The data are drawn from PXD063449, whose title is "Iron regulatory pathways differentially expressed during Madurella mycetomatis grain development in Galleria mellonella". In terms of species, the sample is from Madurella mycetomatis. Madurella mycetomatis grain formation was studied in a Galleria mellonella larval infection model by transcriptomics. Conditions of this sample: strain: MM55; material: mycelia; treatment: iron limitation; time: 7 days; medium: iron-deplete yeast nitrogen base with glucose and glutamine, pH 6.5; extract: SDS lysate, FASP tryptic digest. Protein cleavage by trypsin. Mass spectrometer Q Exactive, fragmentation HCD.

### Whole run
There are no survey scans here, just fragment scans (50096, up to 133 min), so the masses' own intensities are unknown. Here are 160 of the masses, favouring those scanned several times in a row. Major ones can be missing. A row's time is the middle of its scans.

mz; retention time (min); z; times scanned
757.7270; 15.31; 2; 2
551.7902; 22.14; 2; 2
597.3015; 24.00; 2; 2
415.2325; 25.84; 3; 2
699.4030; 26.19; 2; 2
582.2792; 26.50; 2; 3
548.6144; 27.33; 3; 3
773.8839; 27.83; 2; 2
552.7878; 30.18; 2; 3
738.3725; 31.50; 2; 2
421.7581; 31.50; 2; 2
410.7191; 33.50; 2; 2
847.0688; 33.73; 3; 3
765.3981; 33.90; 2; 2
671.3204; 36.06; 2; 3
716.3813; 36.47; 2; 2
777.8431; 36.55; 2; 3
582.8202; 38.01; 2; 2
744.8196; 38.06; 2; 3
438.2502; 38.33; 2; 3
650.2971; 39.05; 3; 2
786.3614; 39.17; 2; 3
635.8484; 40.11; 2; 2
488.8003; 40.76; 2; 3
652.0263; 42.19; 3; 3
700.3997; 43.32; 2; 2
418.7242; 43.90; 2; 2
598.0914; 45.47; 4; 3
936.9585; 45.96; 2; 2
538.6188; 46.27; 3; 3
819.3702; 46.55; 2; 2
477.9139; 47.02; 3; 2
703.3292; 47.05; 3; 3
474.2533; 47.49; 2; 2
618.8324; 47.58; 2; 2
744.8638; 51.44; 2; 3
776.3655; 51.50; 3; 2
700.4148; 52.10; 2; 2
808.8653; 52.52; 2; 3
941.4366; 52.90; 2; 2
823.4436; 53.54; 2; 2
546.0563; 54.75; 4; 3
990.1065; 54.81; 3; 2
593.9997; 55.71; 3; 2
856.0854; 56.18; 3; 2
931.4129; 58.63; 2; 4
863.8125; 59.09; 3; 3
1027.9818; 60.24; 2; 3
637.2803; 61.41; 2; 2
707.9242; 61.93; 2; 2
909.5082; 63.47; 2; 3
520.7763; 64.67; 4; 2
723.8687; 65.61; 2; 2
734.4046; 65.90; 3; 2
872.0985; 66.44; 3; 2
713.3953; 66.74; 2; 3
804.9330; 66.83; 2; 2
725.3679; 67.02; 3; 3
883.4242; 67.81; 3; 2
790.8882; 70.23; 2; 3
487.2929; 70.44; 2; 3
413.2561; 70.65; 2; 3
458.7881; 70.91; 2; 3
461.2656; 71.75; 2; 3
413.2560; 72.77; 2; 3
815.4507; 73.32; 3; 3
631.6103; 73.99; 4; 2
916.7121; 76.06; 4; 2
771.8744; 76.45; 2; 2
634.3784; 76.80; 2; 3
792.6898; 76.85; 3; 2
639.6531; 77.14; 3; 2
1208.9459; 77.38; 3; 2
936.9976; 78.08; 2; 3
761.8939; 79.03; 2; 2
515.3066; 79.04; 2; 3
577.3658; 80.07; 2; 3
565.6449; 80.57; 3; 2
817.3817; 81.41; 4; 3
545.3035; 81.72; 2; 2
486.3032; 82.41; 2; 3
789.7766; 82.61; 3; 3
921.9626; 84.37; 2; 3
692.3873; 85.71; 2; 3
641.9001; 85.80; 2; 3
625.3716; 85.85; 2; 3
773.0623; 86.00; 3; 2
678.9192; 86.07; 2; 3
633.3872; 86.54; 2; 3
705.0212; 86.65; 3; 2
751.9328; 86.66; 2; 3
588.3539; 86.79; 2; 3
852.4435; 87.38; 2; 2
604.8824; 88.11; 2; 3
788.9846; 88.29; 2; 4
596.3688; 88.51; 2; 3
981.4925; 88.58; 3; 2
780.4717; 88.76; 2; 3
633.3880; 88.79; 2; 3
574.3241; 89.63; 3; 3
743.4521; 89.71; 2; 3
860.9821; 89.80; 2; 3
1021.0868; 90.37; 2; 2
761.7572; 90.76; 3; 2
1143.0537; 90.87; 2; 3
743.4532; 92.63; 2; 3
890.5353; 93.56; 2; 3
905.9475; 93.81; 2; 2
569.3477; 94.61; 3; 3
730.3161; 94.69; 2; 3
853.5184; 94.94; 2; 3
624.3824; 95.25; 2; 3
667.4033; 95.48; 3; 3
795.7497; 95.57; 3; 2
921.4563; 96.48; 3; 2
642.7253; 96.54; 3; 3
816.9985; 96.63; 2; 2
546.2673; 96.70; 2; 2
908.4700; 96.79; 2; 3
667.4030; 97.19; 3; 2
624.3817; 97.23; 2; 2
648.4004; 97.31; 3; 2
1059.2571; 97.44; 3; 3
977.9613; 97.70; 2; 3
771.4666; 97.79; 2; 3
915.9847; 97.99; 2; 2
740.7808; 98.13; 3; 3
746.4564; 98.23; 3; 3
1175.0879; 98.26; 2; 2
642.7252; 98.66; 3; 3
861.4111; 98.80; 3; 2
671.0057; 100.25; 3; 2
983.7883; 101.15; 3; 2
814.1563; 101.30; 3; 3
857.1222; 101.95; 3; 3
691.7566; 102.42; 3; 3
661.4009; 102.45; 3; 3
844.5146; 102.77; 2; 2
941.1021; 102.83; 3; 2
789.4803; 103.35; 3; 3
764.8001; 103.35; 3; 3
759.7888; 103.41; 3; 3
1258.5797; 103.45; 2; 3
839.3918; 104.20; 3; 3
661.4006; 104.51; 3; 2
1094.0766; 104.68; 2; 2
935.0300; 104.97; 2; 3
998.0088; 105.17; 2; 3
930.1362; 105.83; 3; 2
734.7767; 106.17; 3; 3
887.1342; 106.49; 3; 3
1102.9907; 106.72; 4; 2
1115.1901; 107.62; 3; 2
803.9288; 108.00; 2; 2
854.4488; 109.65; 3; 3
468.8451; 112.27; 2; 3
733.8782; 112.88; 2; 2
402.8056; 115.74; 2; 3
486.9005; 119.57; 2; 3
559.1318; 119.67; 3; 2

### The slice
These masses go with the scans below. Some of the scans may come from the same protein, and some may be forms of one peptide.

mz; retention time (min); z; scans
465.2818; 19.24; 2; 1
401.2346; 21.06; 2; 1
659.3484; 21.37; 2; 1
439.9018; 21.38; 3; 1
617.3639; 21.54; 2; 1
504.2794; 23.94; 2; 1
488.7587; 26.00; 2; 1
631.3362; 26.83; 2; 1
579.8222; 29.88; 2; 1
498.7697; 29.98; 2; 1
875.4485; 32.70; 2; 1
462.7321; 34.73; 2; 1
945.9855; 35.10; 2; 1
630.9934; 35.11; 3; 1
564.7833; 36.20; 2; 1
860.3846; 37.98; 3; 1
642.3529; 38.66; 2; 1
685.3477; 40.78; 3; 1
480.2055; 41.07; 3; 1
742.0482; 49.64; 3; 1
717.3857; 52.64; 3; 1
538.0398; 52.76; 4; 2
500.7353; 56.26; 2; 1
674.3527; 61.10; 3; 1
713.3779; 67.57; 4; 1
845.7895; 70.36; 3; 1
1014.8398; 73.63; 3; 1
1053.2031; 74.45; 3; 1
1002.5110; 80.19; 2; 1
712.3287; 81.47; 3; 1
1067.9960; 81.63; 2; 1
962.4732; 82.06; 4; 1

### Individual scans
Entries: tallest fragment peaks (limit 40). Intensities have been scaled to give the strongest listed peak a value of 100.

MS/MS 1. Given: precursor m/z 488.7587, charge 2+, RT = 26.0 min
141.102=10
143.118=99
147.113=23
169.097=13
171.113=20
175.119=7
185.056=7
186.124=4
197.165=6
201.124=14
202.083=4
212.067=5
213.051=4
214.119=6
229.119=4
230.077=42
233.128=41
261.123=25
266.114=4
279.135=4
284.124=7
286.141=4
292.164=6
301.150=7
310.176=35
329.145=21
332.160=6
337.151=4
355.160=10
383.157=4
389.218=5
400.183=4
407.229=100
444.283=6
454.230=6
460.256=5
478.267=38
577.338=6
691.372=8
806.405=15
Putative peptide: GLDNVAPYK
Conf.: confident, 99%
Competing matches: none in contention
Explained peaks:
407.229	y3+
143.118	a2+
230.077	DN internal
233.128	PY-CO internal
478.267	y4+
310.176	y2+
261.123	PY internal
147.113	y1+
329.145	DNV internal
171.113	b2+
806.405	y7+
201.124	LD-CO internal
169.097	AP internal
141.102	AP-CO internal
691.372	y6+
332.160	APY internal
292.164	y2-H2O+
214.119	NV internal
577.338	y5+
460.256	y4-H2O+
389.218	y3-H2O+
286.141	b3+
383.157	b4-NH3+
186.124	NV-CO internal
400.183	b4+
202.083	DN-CO internal
229.119	LD internal

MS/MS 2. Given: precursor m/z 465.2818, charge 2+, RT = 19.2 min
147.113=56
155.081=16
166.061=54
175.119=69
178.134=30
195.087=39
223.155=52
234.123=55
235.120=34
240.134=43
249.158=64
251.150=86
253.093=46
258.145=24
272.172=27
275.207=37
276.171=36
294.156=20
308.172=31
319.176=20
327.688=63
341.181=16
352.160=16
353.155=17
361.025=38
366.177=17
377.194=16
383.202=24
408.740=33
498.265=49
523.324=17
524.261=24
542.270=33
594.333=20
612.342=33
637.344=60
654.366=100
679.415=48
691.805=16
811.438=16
Putative peptide: LHGVTFKK
Conf.: probable, 90%
Competing matches: none in contention
Explained peaks:
251.150	b2+
637.344	b6-H2O+
147.113	y1+
223.155	a2+
679.415	y6+
240.134	GVT-H2O internal
275.207	y2+
408.740	y7++
308.172	b3+
258.145	GVT internal
319.176	b6-H2O++
294.156	HGV internal
523.324	y4+

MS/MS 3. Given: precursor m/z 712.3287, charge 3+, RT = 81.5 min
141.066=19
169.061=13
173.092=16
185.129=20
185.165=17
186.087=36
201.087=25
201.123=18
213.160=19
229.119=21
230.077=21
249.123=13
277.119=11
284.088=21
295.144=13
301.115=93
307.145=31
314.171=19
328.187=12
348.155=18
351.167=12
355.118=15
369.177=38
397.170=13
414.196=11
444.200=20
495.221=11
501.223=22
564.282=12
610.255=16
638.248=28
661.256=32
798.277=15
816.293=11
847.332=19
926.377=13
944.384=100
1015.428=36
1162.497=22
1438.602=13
Putative peptide: ANDLVLAEFFAPWC[+57.0215]GHC[+57.0215]K
Conf.: probable, 90%
Competing matches: none in contention
Explained peaks:
944.384	y7+
301.115	b3+
1015.428	y8+
186.087	b2+
661.256	y5+
307.145	y2+
638.248	PWC[+57.0215]GH internal
201.087	AE internal
501.223	y4+
1162.497	y9+
230.077	ND internal
284.088	b3-NH3+
229.119	DL internal
185.129	LA internal
444.200	y3+
847.332	y6+
314.171	LAE internal
213.160	LV internal
201.123	DL-CO internal
348.155	AEF internal
185.165	LV-CO internal
173.092	AE-CO internal
355.118	C[+57.0215]GH internal
798.277	PWC[+57.0215]GHC[+57.0215] internal
249.123	EF-CO internal
397.170	b4-NH3+
169.061	b2-NH3+
295.144	FF internal
1438.602	y11+
328.187	DLV internal
414.196	b4+
495.221	AEFF internal
277.119	EF internal

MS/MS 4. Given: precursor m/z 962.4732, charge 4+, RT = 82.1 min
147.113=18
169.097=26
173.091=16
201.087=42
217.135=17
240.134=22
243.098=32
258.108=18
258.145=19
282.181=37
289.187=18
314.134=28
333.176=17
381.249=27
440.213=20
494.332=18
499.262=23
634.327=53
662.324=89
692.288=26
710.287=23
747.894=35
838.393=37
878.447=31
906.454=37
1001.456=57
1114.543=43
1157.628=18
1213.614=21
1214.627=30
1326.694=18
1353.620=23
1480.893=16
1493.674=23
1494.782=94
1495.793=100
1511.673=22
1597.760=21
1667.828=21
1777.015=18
Putative peptide: LRDNYPFGSSTDASLAEAEGVTAPALVLYKDFDEGK
Conf.: probable, 90%
Competing matches: none in contention
Explained peaks:
1495.793	y13+ M+1
1494.782	y13+
662.324	b5+
1001.456	y8+
634.327	a5+
1114.543	y9+
201.087	AE internal
282.181	PAL internal
906.454	b7+
838.393	y7+
747.894	y13++
878.447	a7+
1214.627	y10+ M+1
381.249	PALV internal
692.288	y6-H2O+
169.097	AP internal
1493.674	b14-H2O+
499.262	b4+
1511.673	b14+
240.134	APA internal
1213.614	y10+
258.145	GVT internal
147.113	y1+
494.332	PALVL internal
1326.694	y11+
258.108	AEG internal
333.176	y3+
173.091	TA internal

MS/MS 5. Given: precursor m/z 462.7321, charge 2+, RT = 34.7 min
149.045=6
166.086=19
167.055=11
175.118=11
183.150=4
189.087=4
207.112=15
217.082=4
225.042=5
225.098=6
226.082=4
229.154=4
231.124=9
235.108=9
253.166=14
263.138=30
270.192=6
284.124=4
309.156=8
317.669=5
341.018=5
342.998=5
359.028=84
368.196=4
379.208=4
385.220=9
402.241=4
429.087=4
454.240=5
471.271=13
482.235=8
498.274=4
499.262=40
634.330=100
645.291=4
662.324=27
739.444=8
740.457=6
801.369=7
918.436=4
Putative peptide: LRDNYPF
Conf.: confident, 98%
Competing matches: none in contention
Explained peaks:
634.330	a5+
499.262	b4+
263.138	y2+
662.324	b5+
166.086	y1+
253.166	b2-NH3+
385.220	b3+
482.235	b4-NH3+
270.192	b2+
368.196	b3-NH3+

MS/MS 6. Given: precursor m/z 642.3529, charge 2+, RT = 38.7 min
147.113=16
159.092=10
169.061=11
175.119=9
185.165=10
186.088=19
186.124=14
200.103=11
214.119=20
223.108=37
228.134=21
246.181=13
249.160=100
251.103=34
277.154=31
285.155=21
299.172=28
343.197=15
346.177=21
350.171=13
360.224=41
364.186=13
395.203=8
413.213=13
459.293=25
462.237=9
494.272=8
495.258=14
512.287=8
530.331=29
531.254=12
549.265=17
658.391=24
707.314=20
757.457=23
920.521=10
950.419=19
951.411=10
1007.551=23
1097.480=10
Putative peptide: LYSYVQAVNVK
Conf.: confident, 99%
Competing matches: none in contention
Explained peaks:
249.160	a2+
360.224	y3+
223.108	YS-CO internal
251.103	YS internal
277.154	b2+
530.331	y5+
299.172	VQA internal
459.293	y4+
658.391	y6+
1007.551	y9+
757.457	y7+
228.134	VQ internal
285.155	AVN internal
346.177	b3-H2O+
214.119	VN internal
147.113	y1+
343.197	y3-NH3+
186.124	VN-CO internal
413.213	QAVN internal
350.171	SYV internal
364.186	b3+
246.181	y2+
200.103	QA internal
920.521	y8+
462.237	YVQA internal

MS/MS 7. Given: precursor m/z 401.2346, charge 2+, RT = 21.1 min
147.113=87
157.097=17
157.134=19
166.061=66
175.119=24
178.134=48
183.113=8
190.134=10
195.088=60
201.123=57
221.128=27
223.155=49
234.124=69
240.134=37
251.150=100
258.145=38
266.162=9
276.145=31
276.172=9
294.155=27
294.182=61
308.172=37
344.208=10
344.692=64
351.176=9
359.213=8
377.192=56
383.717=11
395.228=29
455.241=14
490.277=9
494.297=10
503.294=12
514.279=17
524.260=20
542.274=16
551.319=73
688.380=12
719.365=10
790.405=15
Against scan 2, the neutral mass is about 128.09 Da lighter. Shared peaks include scan 2's b2+, b3+ and y1+. Shifted by that mass, divided by the ion's charge: scan 2's y4+ to 395.228 (y3+ here), y6+ to 551.319 (y5+ here), y7++ to 344.692 (y6++ here).
Putative peptide: LHGVTFK
Conf.: confident, 99%
Competing matches: none in contention
Explained peaks:
251.150	b2+
147.113	y1+
551.319	y5+
344.692	y6++
294.182	y2+
195.088	HG internal
201.123	VT internal
223.155	a2+
258.145	GVT internal
308.172	b3+
240.134	GVT-H2O internal
395.228	y3+
294.155	HGV internal
157.097	GV internal
688.380	y6+
494.297	y4+
490.277	b5-H2O+
276.172	y2-H2O+
183.113	VT-H2O internal

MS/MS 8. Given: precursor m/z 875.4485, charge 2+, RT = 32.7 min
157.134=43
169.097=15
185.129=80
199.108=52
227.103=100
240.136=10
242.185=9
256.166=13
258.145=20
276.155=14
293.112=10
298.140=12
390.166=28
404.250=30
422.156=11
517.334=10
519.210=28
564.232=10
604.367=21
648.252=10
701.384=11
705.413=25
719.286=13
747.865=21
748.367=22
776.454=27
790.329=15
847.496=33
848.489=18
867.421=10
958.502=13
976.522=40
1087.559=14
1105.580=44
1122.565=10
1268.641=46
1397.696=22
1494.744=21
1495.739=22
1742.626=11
Putative peptide: ALAPEYEEAATSLKEK
Conf.: confident, 99%
Competing matches: none in contention
Explained peaks:
227.103	PE internal
185.129	b2+
199.108	PE-CO internal
1268.641	y11+
1105.580	y10+
157.134	a2+
976.522	y9+
847.496	y8+
404.250	y3+
519.210	PEYE internal
390.166	PEY internal
776.454	y7+
705.413	y6+
1495.739	y13+ M+1
748.367	y13++ M+1
1397.696	y12+
747.865	y13++
604.367	y5+
1494.744	y13+
258.145	y2-H2O+
169.097	AP internal
276.155	y2+
1087.559	y10-H2O+
719.286	PEYEEA internal
256.166	b3+
298.140	APE internal
422.156	EYE internal
293.112	EY internal
517.334	y4+
648.252	PEYEE internal
242.185	LK internal

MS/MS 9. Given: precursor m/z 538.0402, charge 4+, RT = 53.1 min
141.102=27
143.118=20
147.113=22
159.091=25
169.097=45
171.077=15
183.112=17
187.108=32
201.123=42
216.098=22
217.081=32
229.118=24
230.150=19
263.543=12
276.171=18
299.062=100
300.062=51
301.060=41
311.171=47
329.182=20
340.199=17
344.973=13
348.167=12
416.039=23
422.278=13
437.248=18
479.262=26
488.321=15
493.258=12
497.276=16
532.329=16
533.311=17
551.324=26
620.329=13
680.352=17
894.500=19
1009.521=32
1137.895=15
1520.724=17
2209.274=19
Putative peptide: QSLPAVSEVTKDTLEEFKK
Conf.: confident, 99%
Competing matches: none in contention
Explained peaks:
311.171	b3-H2O+
1009.521	y8+
479.262	b5-H2O+
551.324	y4+
147.113	y1+
216.098	b2+
329.182	b3+
894.500	y7+
533.311	y4-H2O+
680.352	y5+
497.276	b5+
422.278	y3+

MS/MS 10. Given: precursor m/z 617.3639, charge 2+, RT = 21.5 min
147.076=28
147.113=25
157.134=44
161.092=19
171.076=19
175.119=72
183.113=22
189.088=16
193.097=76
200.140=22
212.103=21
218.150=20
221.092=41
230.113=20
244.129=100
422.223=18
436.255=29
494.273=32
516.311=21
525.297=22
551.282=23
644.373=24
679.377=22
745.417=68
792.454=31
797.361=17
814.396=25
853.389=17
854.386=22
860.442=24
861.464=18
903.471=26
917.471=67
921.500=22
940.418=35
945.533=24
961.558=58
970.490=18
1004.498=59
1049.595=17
Putative peptide: AIKEIKDFAAK
Conf.: confident, 99%
Competing matches: none in contention
Explained peaks:
157.134	a2+
792.454	y7+
436.255	y4+
147.113	y1+
945.533	b8+
551.282	y5+
921.500	y8+
525.297	y9++
200.140	y2-H2O+
679.377	y6+
218.150	y2+
1049.595	y9+

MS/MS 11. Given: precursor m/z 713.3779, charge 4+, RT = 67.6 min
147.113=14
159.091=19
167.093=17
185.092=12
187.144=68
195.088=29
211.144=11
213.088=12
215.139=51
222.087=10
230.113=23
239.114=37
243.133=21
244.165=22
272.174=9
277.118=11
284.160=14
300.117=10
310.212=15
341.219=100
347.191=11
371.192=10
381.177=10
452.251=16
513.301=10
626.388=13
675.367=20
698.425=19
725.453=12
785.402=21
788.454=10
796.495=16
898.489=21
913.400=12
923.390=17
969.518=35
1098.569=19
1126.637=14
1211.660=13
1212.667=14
Putative peptide: ADKVVLVAYLDASDKASSEVLTQVAEK picked at isotope +1
Conf.: probable, 90%
Competing matches: none in contention
Explained peaks:
675.367	y6+
796.495	b8+
147.113	y1+
626.388	b6+
725.453	b7+
347.191	y3+
513.301	b5+
788.454	y7+

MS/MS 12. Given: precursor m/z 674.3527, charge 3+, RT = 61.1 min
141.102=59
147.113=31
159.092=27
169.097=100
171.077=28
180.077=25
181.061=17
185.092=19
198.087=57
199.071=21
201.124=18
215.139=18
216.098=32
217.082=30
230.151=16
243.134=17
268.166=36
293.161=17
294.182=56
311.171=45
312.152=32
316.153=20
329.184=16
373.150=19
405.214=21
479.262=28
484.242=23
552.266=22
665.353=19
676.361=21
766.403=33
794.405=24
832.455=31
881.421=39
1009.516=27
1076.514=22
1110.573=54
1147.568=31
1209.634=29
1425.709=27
Compared with scan 9, the neutral mass is about 128.10 Da lighter. Shared peaks include scan 9's b2+, b3+ and y1+. Shifted by that mass: scan 9's y3+ to 294.182 (y2+ here), y5+ to 552.266 (y4+ here), y7+ to 766.403 (y6+ here), y8+ to 881.421 (y7+ here).
Putative peptide: QSLPAVSEVTKDTLEEFK
Conf.: confident, 99%
Competing matches: none in contention
Explained peaks:
169.097	PA internal
141.102	PA-CO internal
198.087	b2-H2O+
294.182	y2+
1110.573	y9+
311.171	b3-H2O+
881.421	y7+
268.166	PAV internal
766.403	y6+
216.098	b2+
312.152	b3-NH3+
147.113	y1+
217.082	SE internal
1209.634	y10+
479.262	b5-H2O+
1425.709	y12+
1009.516	y8+
794.405	b8-H2O+
484.242	PAVSE internal
552.266	y4+
405.214	y3-H2O+
199.071	b2-NH3+
316.153	VSE internal
665.353	y5+
201.124	SL internal
215.139	TL internal
243.134	LE internal
230.151	TK internal
329.184	b3+

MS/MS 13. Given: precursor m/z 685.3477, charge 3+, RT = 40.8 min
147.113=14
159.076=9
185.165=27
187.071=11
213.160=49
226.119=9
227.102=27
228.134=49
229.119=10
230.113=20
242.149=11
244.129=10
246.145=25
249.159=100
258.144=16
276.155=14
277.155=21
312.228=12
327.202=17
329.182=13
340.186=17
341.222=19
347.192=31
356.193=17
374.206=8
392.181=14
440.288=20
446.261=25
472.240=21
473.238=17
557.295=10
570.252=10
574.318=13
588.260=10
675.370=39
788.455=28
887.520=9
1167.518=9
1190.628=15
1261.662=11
Putative peptide: YLDASDKASSEVLTQVAEK
Conf.: confident, 99%
Competing matches: none in contention
Explained peaks:
249.159	a2+
228.134	QV internal
213.160	VL internal
675.370	y6+
347.192	y3+
788.455	y7+
185.165	VL-CO internal
446.261	y4+
277.155	b2+
230.113	TQ internal
258.144	y2-H2O+
1190.628	y11+
147.113	y1+
276.155	y2+
392.181	b3+
329.182	y3-H2O+
574.318	y5+
187.071	DA internal
1261.662	y12+
557.295	y5-NH3+
229.119	LD internal
244.129	DK internal
159.076	AS internal
1167.518	b11+
887.520	y8+
374.206	KASS internal

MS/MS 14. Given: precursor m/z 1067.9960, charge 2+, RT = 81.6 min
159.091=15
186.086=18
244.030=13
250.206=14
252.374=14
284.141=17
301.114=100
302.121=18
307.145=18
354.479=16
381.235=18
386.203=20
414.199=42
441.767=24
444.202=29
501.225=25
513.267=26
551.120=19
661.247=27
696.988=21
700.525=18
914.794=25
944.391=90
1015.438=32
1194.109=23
Same neutral mass as scan 3, in a different charge state and at about the same time. Recurring here: that scan's b3+, b4+, y2+, y3+, y4+, y5+, y7+ and y8+.
Putative peptide: ANDLVLAEFFAPWC[+57.0215]GHC[+57.0215]K
Conf.: confident, 99%
Competing matches: none in contention
Explained peaks:
301.114	b3+
944.391	y7+
414.199	b4+
1015.438	y8+
444.202	y3+
661.247	y5+
513.267	b5+
501.225	y4+
386.203	a4+
186.086	b2+
307.145	y2+
284.141	PW internal
159.091	imm(W)

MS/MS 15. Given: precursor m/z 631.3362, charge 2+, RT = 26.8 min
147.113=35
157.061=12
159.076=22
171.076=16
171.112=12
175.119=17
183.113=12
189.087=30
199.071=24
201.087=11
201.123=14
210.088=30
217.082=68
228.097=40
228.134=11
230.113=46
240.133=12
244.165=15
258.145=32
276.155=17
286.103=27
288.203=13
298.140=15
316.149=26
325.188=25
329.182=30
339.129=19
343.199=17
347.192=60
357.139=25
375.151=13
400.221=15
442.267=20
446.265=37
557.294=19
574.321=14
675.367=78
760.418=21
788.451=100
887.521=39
Against scan 13, the neutral mass is about 792.36 Da lighter. Recurring here: that scan's y1+, y2+, y3+, y4+, y5+, y6+, y7+ and y8+. Moved by the same mass: scan 13's b11+ to 375.151 (b4+ here).
Putative peptide: ASSEVLTQVAEK
Conf.: confident, 99%
Competing matches: none in contention
Explained peaks:
788.451	y7+
675.367	y6+
217.082	SE internal
347.192	y3+
230.113	TQ internal
228.097	b3-H2O+
887.521	y8+
446.265	y4+
147.113	y1+
258.145	y2-H2O+
189.087	SE-CO internal
329.182	y3-H2O+
316.149	SEV internal
357.139	b4-H2O+
325.188	LTQ-H2O internal
199.071	SE-H2O internal
159.076	b2+
442.267	VLTQ internal
557.294	y5-NH3+
276.155	y2+
343.199	LTQ internal
298.140	SEV-H2O internal
400.221	TQVA internal
574.321	y5+
375.151	b4+
171.112	VA internal
201.087	AE internal
228.134	QV internal

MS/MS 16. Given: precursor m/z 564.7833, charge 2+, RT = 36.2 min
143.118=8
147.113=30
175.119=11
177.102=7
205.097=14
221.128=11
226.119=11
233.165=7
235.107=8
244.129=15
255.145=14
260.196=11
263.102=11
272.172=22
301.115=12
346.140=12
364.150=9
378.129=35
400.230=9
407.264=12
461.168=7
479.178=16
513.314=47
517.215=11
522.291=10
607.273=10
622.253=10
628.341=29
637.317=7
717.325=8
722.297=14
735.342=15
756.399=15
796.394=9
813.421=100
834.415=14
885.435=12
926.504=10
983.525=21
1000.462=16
Putative peptide: KDTFDDFIK
Conf.: confident, 99%
Competing matches: none in contention
Explained peaks:
378.129	FDD internal
147.113	y1+
479.178	DTFD internal
1000.462	y8+
244.129	b2+
722.297	b6+
407.264	y3+
885.435	y7+
346.140	DTF-H2O internal
260.196	y2+
226.119	b2-H2O+
522.291	y4+
607.273	b5+
364.150	DTF internal
637.317	y5+

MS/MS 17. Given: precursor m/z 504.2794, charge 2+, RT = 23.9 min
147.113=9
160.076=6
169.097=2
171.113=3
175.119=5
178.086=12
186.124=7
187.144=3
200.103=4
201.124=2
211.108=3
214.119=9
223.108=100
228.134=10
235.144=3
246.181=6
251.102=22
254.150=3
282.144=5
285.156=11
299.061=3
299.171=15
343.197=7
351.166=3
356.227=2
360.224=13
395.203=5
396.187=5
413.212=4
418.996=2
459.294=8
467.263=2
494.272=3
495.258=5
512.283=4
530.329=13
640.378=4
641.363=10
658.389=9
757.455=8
Relative to scan 6, this peptide measures about 276.15 Da lighter. Recurring here: scan 6's y1+, y2+, y3+, y4+, y5+, y6+ and y7+.
Putative peptide: SYVQAVNVK
Conf.: confident, 99%
Competing matches: none in contention
Explained peaks:
223.108	a2+
251.102	b2+
299.171	VQA internal
530.329	y5+
360.224	y3+
285.156	AVN internal
228.134	VQ internal
641.363	y6-NH3+
147.113	y1+
214.119	VN internal
658.389	y6+
459.294	y4+
757.455	y7+
186.124	VN-CO internal
343.197	y3-NH3+
246.181	y2+
200.103	QA internal
413.212	QAVN internal
171.113	AV internal

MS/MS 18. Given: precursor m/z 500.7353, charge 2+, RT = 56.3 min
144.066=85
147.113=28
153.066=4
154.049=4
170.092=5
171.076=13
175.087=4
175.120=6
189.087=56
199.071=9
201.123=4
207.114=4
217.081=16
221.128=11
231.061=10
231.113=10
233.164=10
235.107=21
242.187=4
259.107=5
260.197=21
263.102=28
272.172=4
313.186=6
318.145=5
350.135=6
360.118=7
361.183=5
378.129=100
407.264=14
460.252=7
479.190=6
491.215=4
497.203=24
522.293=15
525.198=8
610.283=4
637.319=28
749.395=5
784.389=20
Compared with scan 16, this peptide measures about 128.10 Da lighter. Recurring here: that scan's y1+, y2+, y3+, y4+ and y5+.
Putative peptide: DTFDDFIK
Conf.: confident, 99%
Competing matches: none in contention
Explained peaks:
378.129	FDD internal
189.087	a2+
147.113	y1+
637.319	y5+
260.197	y2+
784.389	y6+
217.081	b2+
522.293	y4+
407.264	y3+
199.071	b2-H2O+
525.198	FDDF internal
242.187	y2-H2O+
491.215	DDFI internal

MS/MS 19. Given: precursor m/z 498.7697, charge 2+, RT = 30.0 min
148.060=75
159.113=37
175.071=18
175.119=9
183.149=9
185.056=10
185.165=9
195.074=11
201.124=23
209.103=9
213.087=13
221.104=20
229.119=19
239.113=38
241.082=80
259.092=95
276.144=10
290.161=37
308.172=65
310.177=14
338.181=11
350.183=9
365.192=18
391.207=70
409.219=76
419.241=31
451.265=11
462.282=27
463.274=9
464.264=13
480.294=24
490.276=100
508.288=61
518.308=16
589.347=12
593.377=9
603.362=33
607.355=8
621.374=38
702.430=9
Putative peptide: GLHTVIVEE
Conf.: probable, 85%
Competing matches: anything else (unlikely, 15%)
Explained peaks:
490.276	b5-H2O+
259.092	y2-H2O+
409.219	b4+
148.060	y1+
391.207	b4-H2O+
308.172	b3+
508.288	b5+
621.374	b6+
239.113	HT internal
290.161	b3-H2O+
603.362	b6-H2O+
480.294	a5+
201.124	TV internal
221.104	HT-H2O internal
229.119	VE internal
451.265	LHTV internal
338.181	HTV internal
593.377	a6+
702.430	b7-H2O+

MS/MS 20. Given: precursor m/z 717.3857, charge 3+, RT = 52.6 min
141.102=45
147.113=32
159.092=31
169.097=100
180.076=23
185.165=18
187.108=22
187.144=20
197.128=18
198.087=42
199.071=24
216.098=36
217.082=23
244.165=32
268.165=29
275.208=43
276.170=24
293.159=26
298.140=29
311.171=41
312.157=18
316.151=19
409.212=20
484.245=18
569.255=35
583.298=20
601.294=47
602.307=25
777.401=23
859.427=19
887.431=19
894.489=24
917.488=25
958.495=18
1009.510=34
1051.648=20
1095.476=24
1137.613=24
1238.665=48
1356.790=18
Putative peptide: QSLPAVSEVTKDTLEEFKK picked at isotope +1
Conf.: probable, 90%
Competing matches: none in contention
Explained peaks:
1238.665	y10+
275.208	y2+
198.087	b2-H2O+
311.171	b3-H2O+
216.098	b2+
1009.510	y8+
147.113	y1+
298.140	VSE-H2O internal
268.165	PAV internal
894.489	y7+
199.071	b2-NH3+
1137.613	y9+
777.401	y13++
409.212	b4-NH3+
316.151	VSE internal
312.157	b3-NH3+

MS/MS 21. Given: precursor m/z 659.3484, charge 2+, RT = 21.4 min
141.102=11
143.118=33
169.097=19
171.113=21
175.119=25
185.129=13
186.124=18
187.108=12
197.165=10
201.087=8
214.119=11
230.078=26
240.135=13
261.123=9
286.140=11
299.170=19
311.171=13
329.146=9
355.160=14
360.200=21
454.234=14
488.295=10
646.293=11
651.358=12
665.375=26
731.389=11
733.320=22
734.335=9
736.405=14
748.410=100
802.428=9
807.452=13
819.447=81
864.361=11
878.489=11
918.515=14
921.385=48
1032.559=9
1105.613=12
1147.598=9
Compared with scan 1, the neutral mass is about 341.18 Da heavier. The peaks in common include scan 1's b2+ and b3+. Moved by the same mass: that scan's y1+ to 488.295 (y4+ here), y2+ to 651.358 (y5+ here), y3+ to 748.410 (y6+ here), y4+ to 819.447 (y7+ here), y5+ to 918.515 (y8+ here).
Putative peptide: GLDNVAPYKGQR
Conf.: confident, 99%
Competing matches: none in contention
Explained peaks:
748.410	y6+
819.447	y7+
143.118	a2+
230.078	DN internal
175.119	y1+
360.200	y3+
171.113	b2+
169.097	AP internal
186.124	KG internal
918.515	y8+
651.358	y5+
731.389	y6-NH3+
286.140	b3+
214.119	NV internal
141.102	AP-CO internal
488.295	y4+
329.146	DNV internal
261.123	PY internal
1032.559	y9+
802.428	y7-NH3+

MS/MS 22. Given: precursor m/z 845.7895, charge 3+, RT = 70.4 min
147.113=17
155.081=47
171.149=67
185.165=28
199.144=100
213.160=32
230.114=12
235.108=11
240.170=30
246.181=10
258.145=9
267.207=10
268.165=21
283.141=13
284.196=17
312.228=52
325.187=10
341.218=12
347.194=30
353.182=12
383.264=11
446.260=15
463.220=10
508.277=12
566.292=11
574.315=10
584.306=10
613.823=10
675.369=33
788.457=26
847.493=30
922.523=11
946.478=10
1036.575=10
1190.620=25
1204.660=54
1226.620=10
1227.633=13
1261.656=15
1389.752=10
Against scan 13, the neutral mass is about 481.33 Da heavier. Shared peaks include scan 13's y1+, y3+, y4+, y5+, y6+, y7+, y11+ and y12+.
Putative peptide: VVLVAYLDASDKASSEVLTQVAEK
Conf.: probable, 90%
Competing matches: none in contention
Explained peaks:
199.144	b2+
171.149	a2+
312.228	b3+
675.369	y6+
213.160	VL internal
347.194	y3+
185.165	VL-CO internal
788.457	y7+
1190.620	y11+
284.196	LVA internal
147.113	y1+
446.260	y4+
1261.656	y12+
230.114	TQ internal
235.108	AY internal
383.264	VLVA internal
574.315	y5+
1389.752	y13+
463.220	AYLD internal
258.145	y2-H2O+

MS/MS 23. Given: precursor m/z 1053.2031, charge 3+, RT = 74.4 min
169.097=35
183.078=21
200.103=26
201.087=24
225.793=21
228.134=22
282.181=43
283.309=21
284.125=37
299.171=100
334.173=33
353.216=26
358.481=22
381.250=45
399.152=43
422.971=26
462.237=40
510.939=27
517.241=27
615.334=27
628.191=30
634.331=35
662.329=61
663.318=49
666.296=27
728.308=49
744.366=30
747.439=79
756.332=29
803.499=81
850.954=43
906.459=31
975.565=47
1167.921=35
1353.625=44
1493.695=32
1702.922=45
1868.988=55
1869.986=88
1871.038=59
Putative peptide: LRDNYPFGSSTDASLAEAEGVTAPALVLYK picked at isotope +2
Conf.: possible, 60%
Competing matches: anything else (possible, 40%)
Explained peaks:
803.499	y7+
662.329	b5+
1353.625	b12+
634.331	a5+
906.459	b7+
756.332	b14++
517.241	b9-NH3++

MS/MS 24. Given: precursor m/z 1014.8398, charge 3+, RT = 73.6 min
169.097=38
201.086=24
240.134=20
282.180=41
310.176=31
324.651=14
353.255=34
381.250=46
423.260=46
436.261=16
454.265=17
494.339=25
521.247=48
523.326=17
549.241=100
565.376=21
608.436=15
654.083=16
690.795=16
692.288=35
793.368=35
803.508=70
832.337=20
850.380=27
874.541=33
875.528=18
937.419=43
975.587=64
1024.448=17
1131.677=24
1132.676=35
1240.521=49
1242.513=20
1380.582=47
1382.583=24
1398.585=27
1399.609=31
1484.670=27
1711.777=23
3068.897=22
Putative peptide: RDNYPFGSSTDASLAEAEGVTAPALVLYK
Conf.: confident, 99%
Competing matches: none in contention
Explained peaks:
549.241	b4+
803.508	y7+
975.587	y9+
1240.521	b11+
521.247	a4+
1380.582	b13-H2O+
381.250	PALV internal
423.260	y3+
937.419	b8+
282.180	PAL internal
169.097	AP internal
793.368	b6+
874.541	y8+
310.176	y2+
850.380	b7+
1398.585	b13+
1131.677	y11+
201.086	AE internal
240.134	APA internal
1024.448	b9+
690.795	b13-H2O++

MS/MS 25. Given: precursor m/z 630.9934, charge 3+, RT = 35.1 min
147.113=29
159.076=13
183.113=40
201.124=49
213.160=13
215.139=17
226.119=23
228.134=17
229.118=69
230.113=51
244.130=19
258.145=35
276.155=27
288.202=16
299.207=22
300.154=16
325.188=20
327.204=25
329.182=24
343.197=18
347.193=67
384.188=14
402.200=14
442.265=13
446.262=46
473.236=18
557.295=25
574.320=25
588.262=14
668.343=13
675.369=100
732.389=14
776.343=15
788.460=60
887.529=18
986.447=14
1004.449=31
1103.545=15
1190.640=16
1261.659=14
Compared with scan 13, the neutral mass is about 163.06 Da lighter. The peaks in common include that scan's y3+, y4+, y5+, y6+, y7+, y8+, y11+ and y12+. Shifted by that mass: that scan's b3+ to 229.118 (b2+ here), b11+ to 1004.449 (b10+ here).
Putative peptide: LDASDKASSEVLTQVAEK
Conf.: confident, 99%
Competing matches: none in contention
Explained peaks:
675.369	y6+
229.118	b2+
347.193	y3+
788.460	y7+
230.113	TQ internal
201.124	a2+
446.262	y4+
258.145	y2-H2O+
1004.449	b10+
147.113	y1+
276.155	y2+
574.320	y5+
557.295	y5-NH3+
329.182	y3-H2O+
325.188	LTQ-H2O internal
244.130	DK internal
343.197	LTQ internal
887.529	y8+
215.139	LT internal
228.134	QV internal
300.154	b3+
1190.640	y11+
986.447	b10-H2O+
1261.659	y12+
402.200	ASDK internal
213.160	VL internal
442.265	VLTQ internal
159.076	AS internal

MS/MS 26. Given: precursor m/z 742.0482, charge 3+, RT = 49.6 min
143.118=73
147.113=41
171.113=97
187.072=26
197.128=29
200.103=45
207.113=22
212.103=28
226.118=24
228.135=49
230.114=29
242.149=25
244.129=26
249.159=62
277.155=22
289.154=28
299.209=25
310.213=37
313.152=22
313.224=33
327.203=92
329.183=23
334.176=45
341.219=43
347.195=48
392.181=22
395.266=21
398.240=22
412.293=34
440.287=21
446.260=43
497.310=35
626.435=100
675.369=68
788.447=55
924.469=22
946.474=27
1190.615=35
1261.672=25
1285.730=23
Against scan 13, the neutral mass is about 170.10 Da heavier. Recurring here: scan 13's y1+, y3+, y4+, y6+, y7+, y11+ and y12+.
Putative peptide: VAYLDASDKASSEVLTQVAEK
Conf.: probable, 90%
Competing matches: none in contention
Explained peaks:
171.113	b2+
143.118	a2+
675.369	y6+
788.447	y7+
347.195	y3+
334.176	b3+
446.260	y4+
147.113	y1+
1190.615	y11+
1261.672	y12+
329.183	y3-H2O+
392.181	YLD internal

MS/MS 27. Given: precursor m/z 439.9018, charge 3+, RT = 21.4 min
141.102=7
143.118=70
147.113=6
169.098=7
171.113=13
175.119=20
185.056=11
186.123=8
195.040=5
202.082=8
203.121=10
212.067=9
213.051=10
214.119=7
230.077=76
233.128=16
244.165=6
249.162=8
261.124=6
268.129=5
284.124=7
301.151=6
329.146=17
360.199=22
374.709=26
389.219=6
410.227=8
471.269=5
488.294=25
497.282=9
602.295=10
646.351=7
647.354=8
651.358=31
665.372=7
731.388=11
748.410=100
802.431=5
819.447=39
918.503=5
The same neutral mass as scan 21, at another charge and at about the same time. Recurring here: that scan's b2+, y1+, y3+, y4+, y5+, y6+ and y7+.
Putative peptide: GLDNVAPYKGQR
Conf.: confident, 99%
Competing matches: none in contention
Explained peaks:
748.410	y6+
230.077	DN internal
143.118	a2+
819.447	y7+
651.358	y5+
374.709	y6++
488.294	y4+
360.199	y3+
175.119	y1+
329.146	DNV internal
233.128	PY-CO internal
171.113	b2+
731.388	y6-NH3+
410.227	y7++
202.082	DN-CO internal
186.123	KG internal
141.102	AP-CO internal
169.098	AP internal
214.119	NV internal
261.124	PY internal
389.219	PYK internal
268.129	b3-H2O+
471.269	y4-NH3+

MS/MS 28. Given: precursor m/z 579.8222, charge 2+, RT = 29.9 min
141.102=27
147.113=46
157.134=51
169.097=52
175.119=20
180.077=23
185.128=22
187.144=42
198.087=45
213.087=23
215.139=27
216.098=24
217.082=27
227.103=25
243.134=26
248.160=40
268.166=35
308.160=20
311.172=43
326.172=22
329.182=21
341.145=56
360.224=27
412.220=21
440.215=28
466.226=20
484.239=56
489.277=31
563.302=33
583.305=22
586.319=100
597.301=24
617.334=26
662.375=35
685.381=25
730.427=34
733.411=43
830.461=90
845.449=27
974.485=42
Against scan 12, the neutral mass is about 862.41 Da lighter. Shared peaks include that scan's b2+, b3+ and y1+. Shifted by that mass: scan 12's y9+ to 248.160 (y2+ here), y12+ to 563.302 (y5+ here).
Putative peptide: QSLPAVSEVTK
Conf.: confident, 99%
Competing matches: none in contention
Explained peaks:
830.461	y8+
484.239	PAVSE internal
147.113	y1+
198.087	b2-H2O+
311.172	b3-H2O+
733.411	y7+
248.160	y2+
268.166	PAV internal
662.375	y6+
563.302	y5+
216.098	b2+
583.305	PAVSEV internal
329.182	b3+

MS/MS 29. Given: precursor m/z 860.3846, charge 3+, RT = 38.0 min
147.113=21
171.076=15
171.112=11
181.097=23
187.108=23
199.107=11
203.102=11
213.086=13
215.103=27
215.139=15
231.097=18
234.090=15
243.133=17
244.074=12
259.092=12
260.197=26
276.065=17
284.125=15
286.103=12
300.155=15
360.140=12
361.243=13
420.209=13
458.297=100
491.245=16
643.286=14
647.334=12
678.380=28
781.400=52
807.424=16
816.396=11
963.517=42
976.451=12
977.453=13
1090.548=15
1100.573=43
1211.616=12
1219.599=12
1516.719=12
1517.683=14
Putative peptide: VDC[+57.0215]TEETDLC[+57.0215]QQHGVEGYPTLK
Conf.: probable, 90%
Competing matches: none in contention
Explained peaks:
458.297	y4+
1100.573	y10+
963.517	y9+
678.380	y6+
215.103	b2+
260.197	y2+
181.097	PT-H2O internal
187.108	a2+
147.113	y1+
231.097	TE internal
276.065	DC[+57.0215] internal
807.424	y7+
215.139	TL internal
361.243	y3+
213.086	TE-H2O internal
1516.719	y13+
259.092	EE internal
1211.616	y11-NH3+
360.140	TEE internal
199.107	PT internal
203.102	TE-CO internal
171.112	PT-CO internal

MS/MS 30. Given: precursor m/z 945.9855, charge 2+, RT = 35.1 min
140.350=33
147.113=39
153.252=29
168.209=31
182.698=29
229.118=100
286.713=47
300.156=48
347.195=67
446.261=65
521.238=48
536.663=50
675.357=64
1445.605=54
Same neutral mass as scan 25, at another charge and at about the same time. Recurring here: scan 25's b2+, b3+, y1+, y3+ and y4+.
Putative peptide: LDASDKASSEVLTQVAEK
Conf.: probable, 90%
Competing matches: none in contention
Explained peaks:
229.118	b2+
347.195	y3+
446.261	y4+
300.156	b3+
147.113	y1+

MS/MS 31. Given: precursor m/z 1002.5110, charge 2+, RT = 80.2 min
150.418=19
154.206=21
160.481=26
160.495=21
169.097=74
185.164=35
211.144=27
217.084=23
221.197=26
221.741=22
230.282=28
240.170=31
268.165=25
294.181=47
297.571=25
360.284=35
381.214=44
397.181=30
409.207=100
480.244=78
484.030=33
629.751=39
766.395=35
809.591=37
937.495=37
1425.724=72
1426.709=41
Putative peptide: [-17.0265]-QSLPAVSEVTKDTLEEFK
Conf.: probable, 85%
Competing matches: anything else (unlikely, 15%)
Explained peaks:
409.207	b4+
480.244	b5+
294.181	y2+
381.214	a4+
766.395	y6+
268.165	PAV internal

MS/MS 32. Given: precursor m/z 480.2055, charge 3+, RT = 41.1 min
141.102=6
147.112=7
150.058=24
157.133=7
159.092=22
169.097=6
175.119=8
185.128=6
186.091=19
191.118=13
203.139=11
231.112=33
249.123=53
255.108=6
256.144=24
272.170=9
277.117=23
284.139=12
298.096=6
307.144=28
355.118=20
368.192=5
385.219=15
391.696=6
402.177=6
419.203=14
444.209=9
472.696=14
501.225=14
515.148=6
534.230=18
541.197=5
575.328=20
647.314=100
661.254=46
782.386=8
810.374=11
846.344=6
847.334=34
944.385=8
Relative to scan 3, this peptide measures about 696.37 Da lighter. Recurring here: that scan's y2+, y4+, y5+, y6+ and y7+.
Putative peptide: EFFAPWC[+57.0215]GHC[+57.0215]K
Conf.: confident, 99%
Competing matches: none in contention
Explained peaks:
249.123	a2+
661.254	y5+
847.334	y6+
307.144	y2+
277.117	b2+
159.092	imm(W)
355.118	C[+57.0215]GH internal
472.696	y7++
501.225	y4+
944.385	y7+
147.112	y1+
515.148	C[+57.0215]GHC[+57.0215] internal
541.197	WC[+57.0215]GH internal

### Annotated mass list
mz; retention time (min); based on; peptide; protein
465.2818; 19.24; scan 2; LHGVTFKK; 60S ribosomal protein L31 (A0A175WI70)
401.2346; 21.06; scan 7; LHGVTFK; 60S ribosomal protein L31 (A0A175WI70)
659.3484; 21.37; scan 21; GLDNVAPYKGQR; Protein disulfide-isomerase (A0A175VSH5)
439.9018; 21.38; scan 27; GLDNVAPYKGQR; Protein disulfide-isomerase (A0A175VSH5)
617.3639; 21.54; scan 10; AIKEIKDFAAK; 60S ribosomal protein L31 (A0A175WI70)
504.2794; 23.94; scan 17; SYVQAVNVK; 60S ribosomal protein L31 (A0A175WI70)
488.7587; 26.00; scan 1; GLDNVAPYK; Protein disulfide-isomerase (A0A175VSH5)
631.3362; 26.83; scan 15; ASSEVLTQVAEK; Protein disulfide-isomerase (A0A175VSH5)
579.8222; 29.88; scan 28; QSLPAVSEVTK; Protein disulfide-isomerase (A0A175VSH5)
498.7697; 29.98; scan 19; GLHTVIVEE; 60S ribosomal protein L31 (A0A175WI70)
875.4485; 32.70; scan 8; ALAPEYEEAATSLKEK; Protein disulfide-isomerase (A0A175VSH5)
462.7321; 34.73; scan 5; LRDNYPF; Protein disulfide-isomerase (A0A175VSH5)
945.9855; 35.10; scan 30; LDASDKASSEVLTQVAEK; Protein disulfide-isomerase (A0A175VSH5)
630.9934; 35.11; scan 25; LDASDKASSEVLTQVAEK; Protein disulfide-isomerase (A0A175VSH5)
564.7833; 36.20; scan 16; KDTFDDFIK; Protein disulfide-isomerase (A0A175VSH5)
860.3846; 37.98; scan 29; VDC[+57.0215]TEETDLC[+57.0215]QQHGVEGYPTLK; Protein disulfide-isomerase (A0A175VSH5)
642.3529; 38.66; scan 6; LYSYVQAVNVK; 60S ribosomal protein L31 (A0A175WI70)
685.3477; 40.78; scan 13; YLDASDKASSEVLTQVAEK; Protein disulfide-isomerase (A0A175VSH5)
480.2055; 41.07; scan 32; EFFAPWC[+57.0215]GHC[+57.0215]K; Protein disulfide-isomerase (A0A175VSH5)
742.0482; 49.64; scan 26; VAYLDASDKASSEVLTQVAEK; Protein disulfide-isomerase (A0A175VSH5)
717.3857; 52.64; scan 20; QSLPAVSEVTKDTLEEFKK picked at isotope +1; Protein disulfide-isomerase (A0A175VSH5)
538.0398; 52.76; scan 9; QSLPAVSEVTKDTLEEFKK; Protein disulfide-isomerase (A0A175VSH5)
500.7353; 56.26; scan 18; DTFDDFIK; Protein disulfide-isomerase (A0A175VSH5)
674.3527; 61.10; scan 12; QSLPAVSEVTKDTLEEFK; Protein disulfide-isomerase (A0A175VSH5)
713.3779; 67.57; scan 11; ADKVVLVAYLDASDKASSEVLTQVAEK picked at isotope +1; Protein disulfide-isomerase (A0A175VSH5)
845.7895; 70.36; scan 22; VVLVAYLDASDKASSEVLTQVAEK; Protein disulfide-isomerase (A0A175VSH5)
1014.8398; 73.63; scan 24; RDNYPFGSSTDASLAEAEGVTAPALVLYK; Protein disulfide-isomerase (A0A175VSH5)
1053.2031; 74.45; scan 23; LRDNYPFGSSTDASLAEAEGVTAPALVLYK picked at isotope +2 (uncertain); Protein disulfide-isomerase (A0A175VSH5), if the peptide is right
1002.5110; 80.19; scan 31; [-17.0265]-QSLPAVSEVTKDTLEEFK; Protein disulfide-isomerase (A0A175VSH5)
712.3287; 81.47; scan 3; ANDLVLAEFFAPWC[+57.0215]GHC[+57.0215]K; Protein disulfide-isomerase (A0A175VSH5)
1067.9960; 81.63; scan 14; ANDLVLAEFFAPWC[+57.0215]GHC[+57.0215]K; Protein disulfide-isomerase (A0A175VSH5)
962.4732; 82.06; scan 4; LRDNYPFGSSTDASLAEAEGVTAPALVLYKDFDEGK; Protein disulfide-isomerase (A0A175VSH5)

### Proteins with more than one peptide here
- Scans 1, 3, 4, 5, 8, 9, 11, 12, 13, 14, 15, 16, 18, 20, 21, 22, 24, 25, 26, 27, 28, 29, 30, 31 and 32: 20 peptides of Protein disulfide-isomerase (MMYC01_208773, A0A175VSH5). These scans cover residues 28-70, 77-98, 102-113 and 125-206 of its 504 residues. Scan 23 may belong here too.
- Scans 2, 6, 7, 10, 17 and 19: 6 peptides of 60S ribosomal protein L31 (MMYC01_200235, A0A175WI70). These scans cover residues 27-34, 39-49, 96-106 and 110-118 of its 118 residues.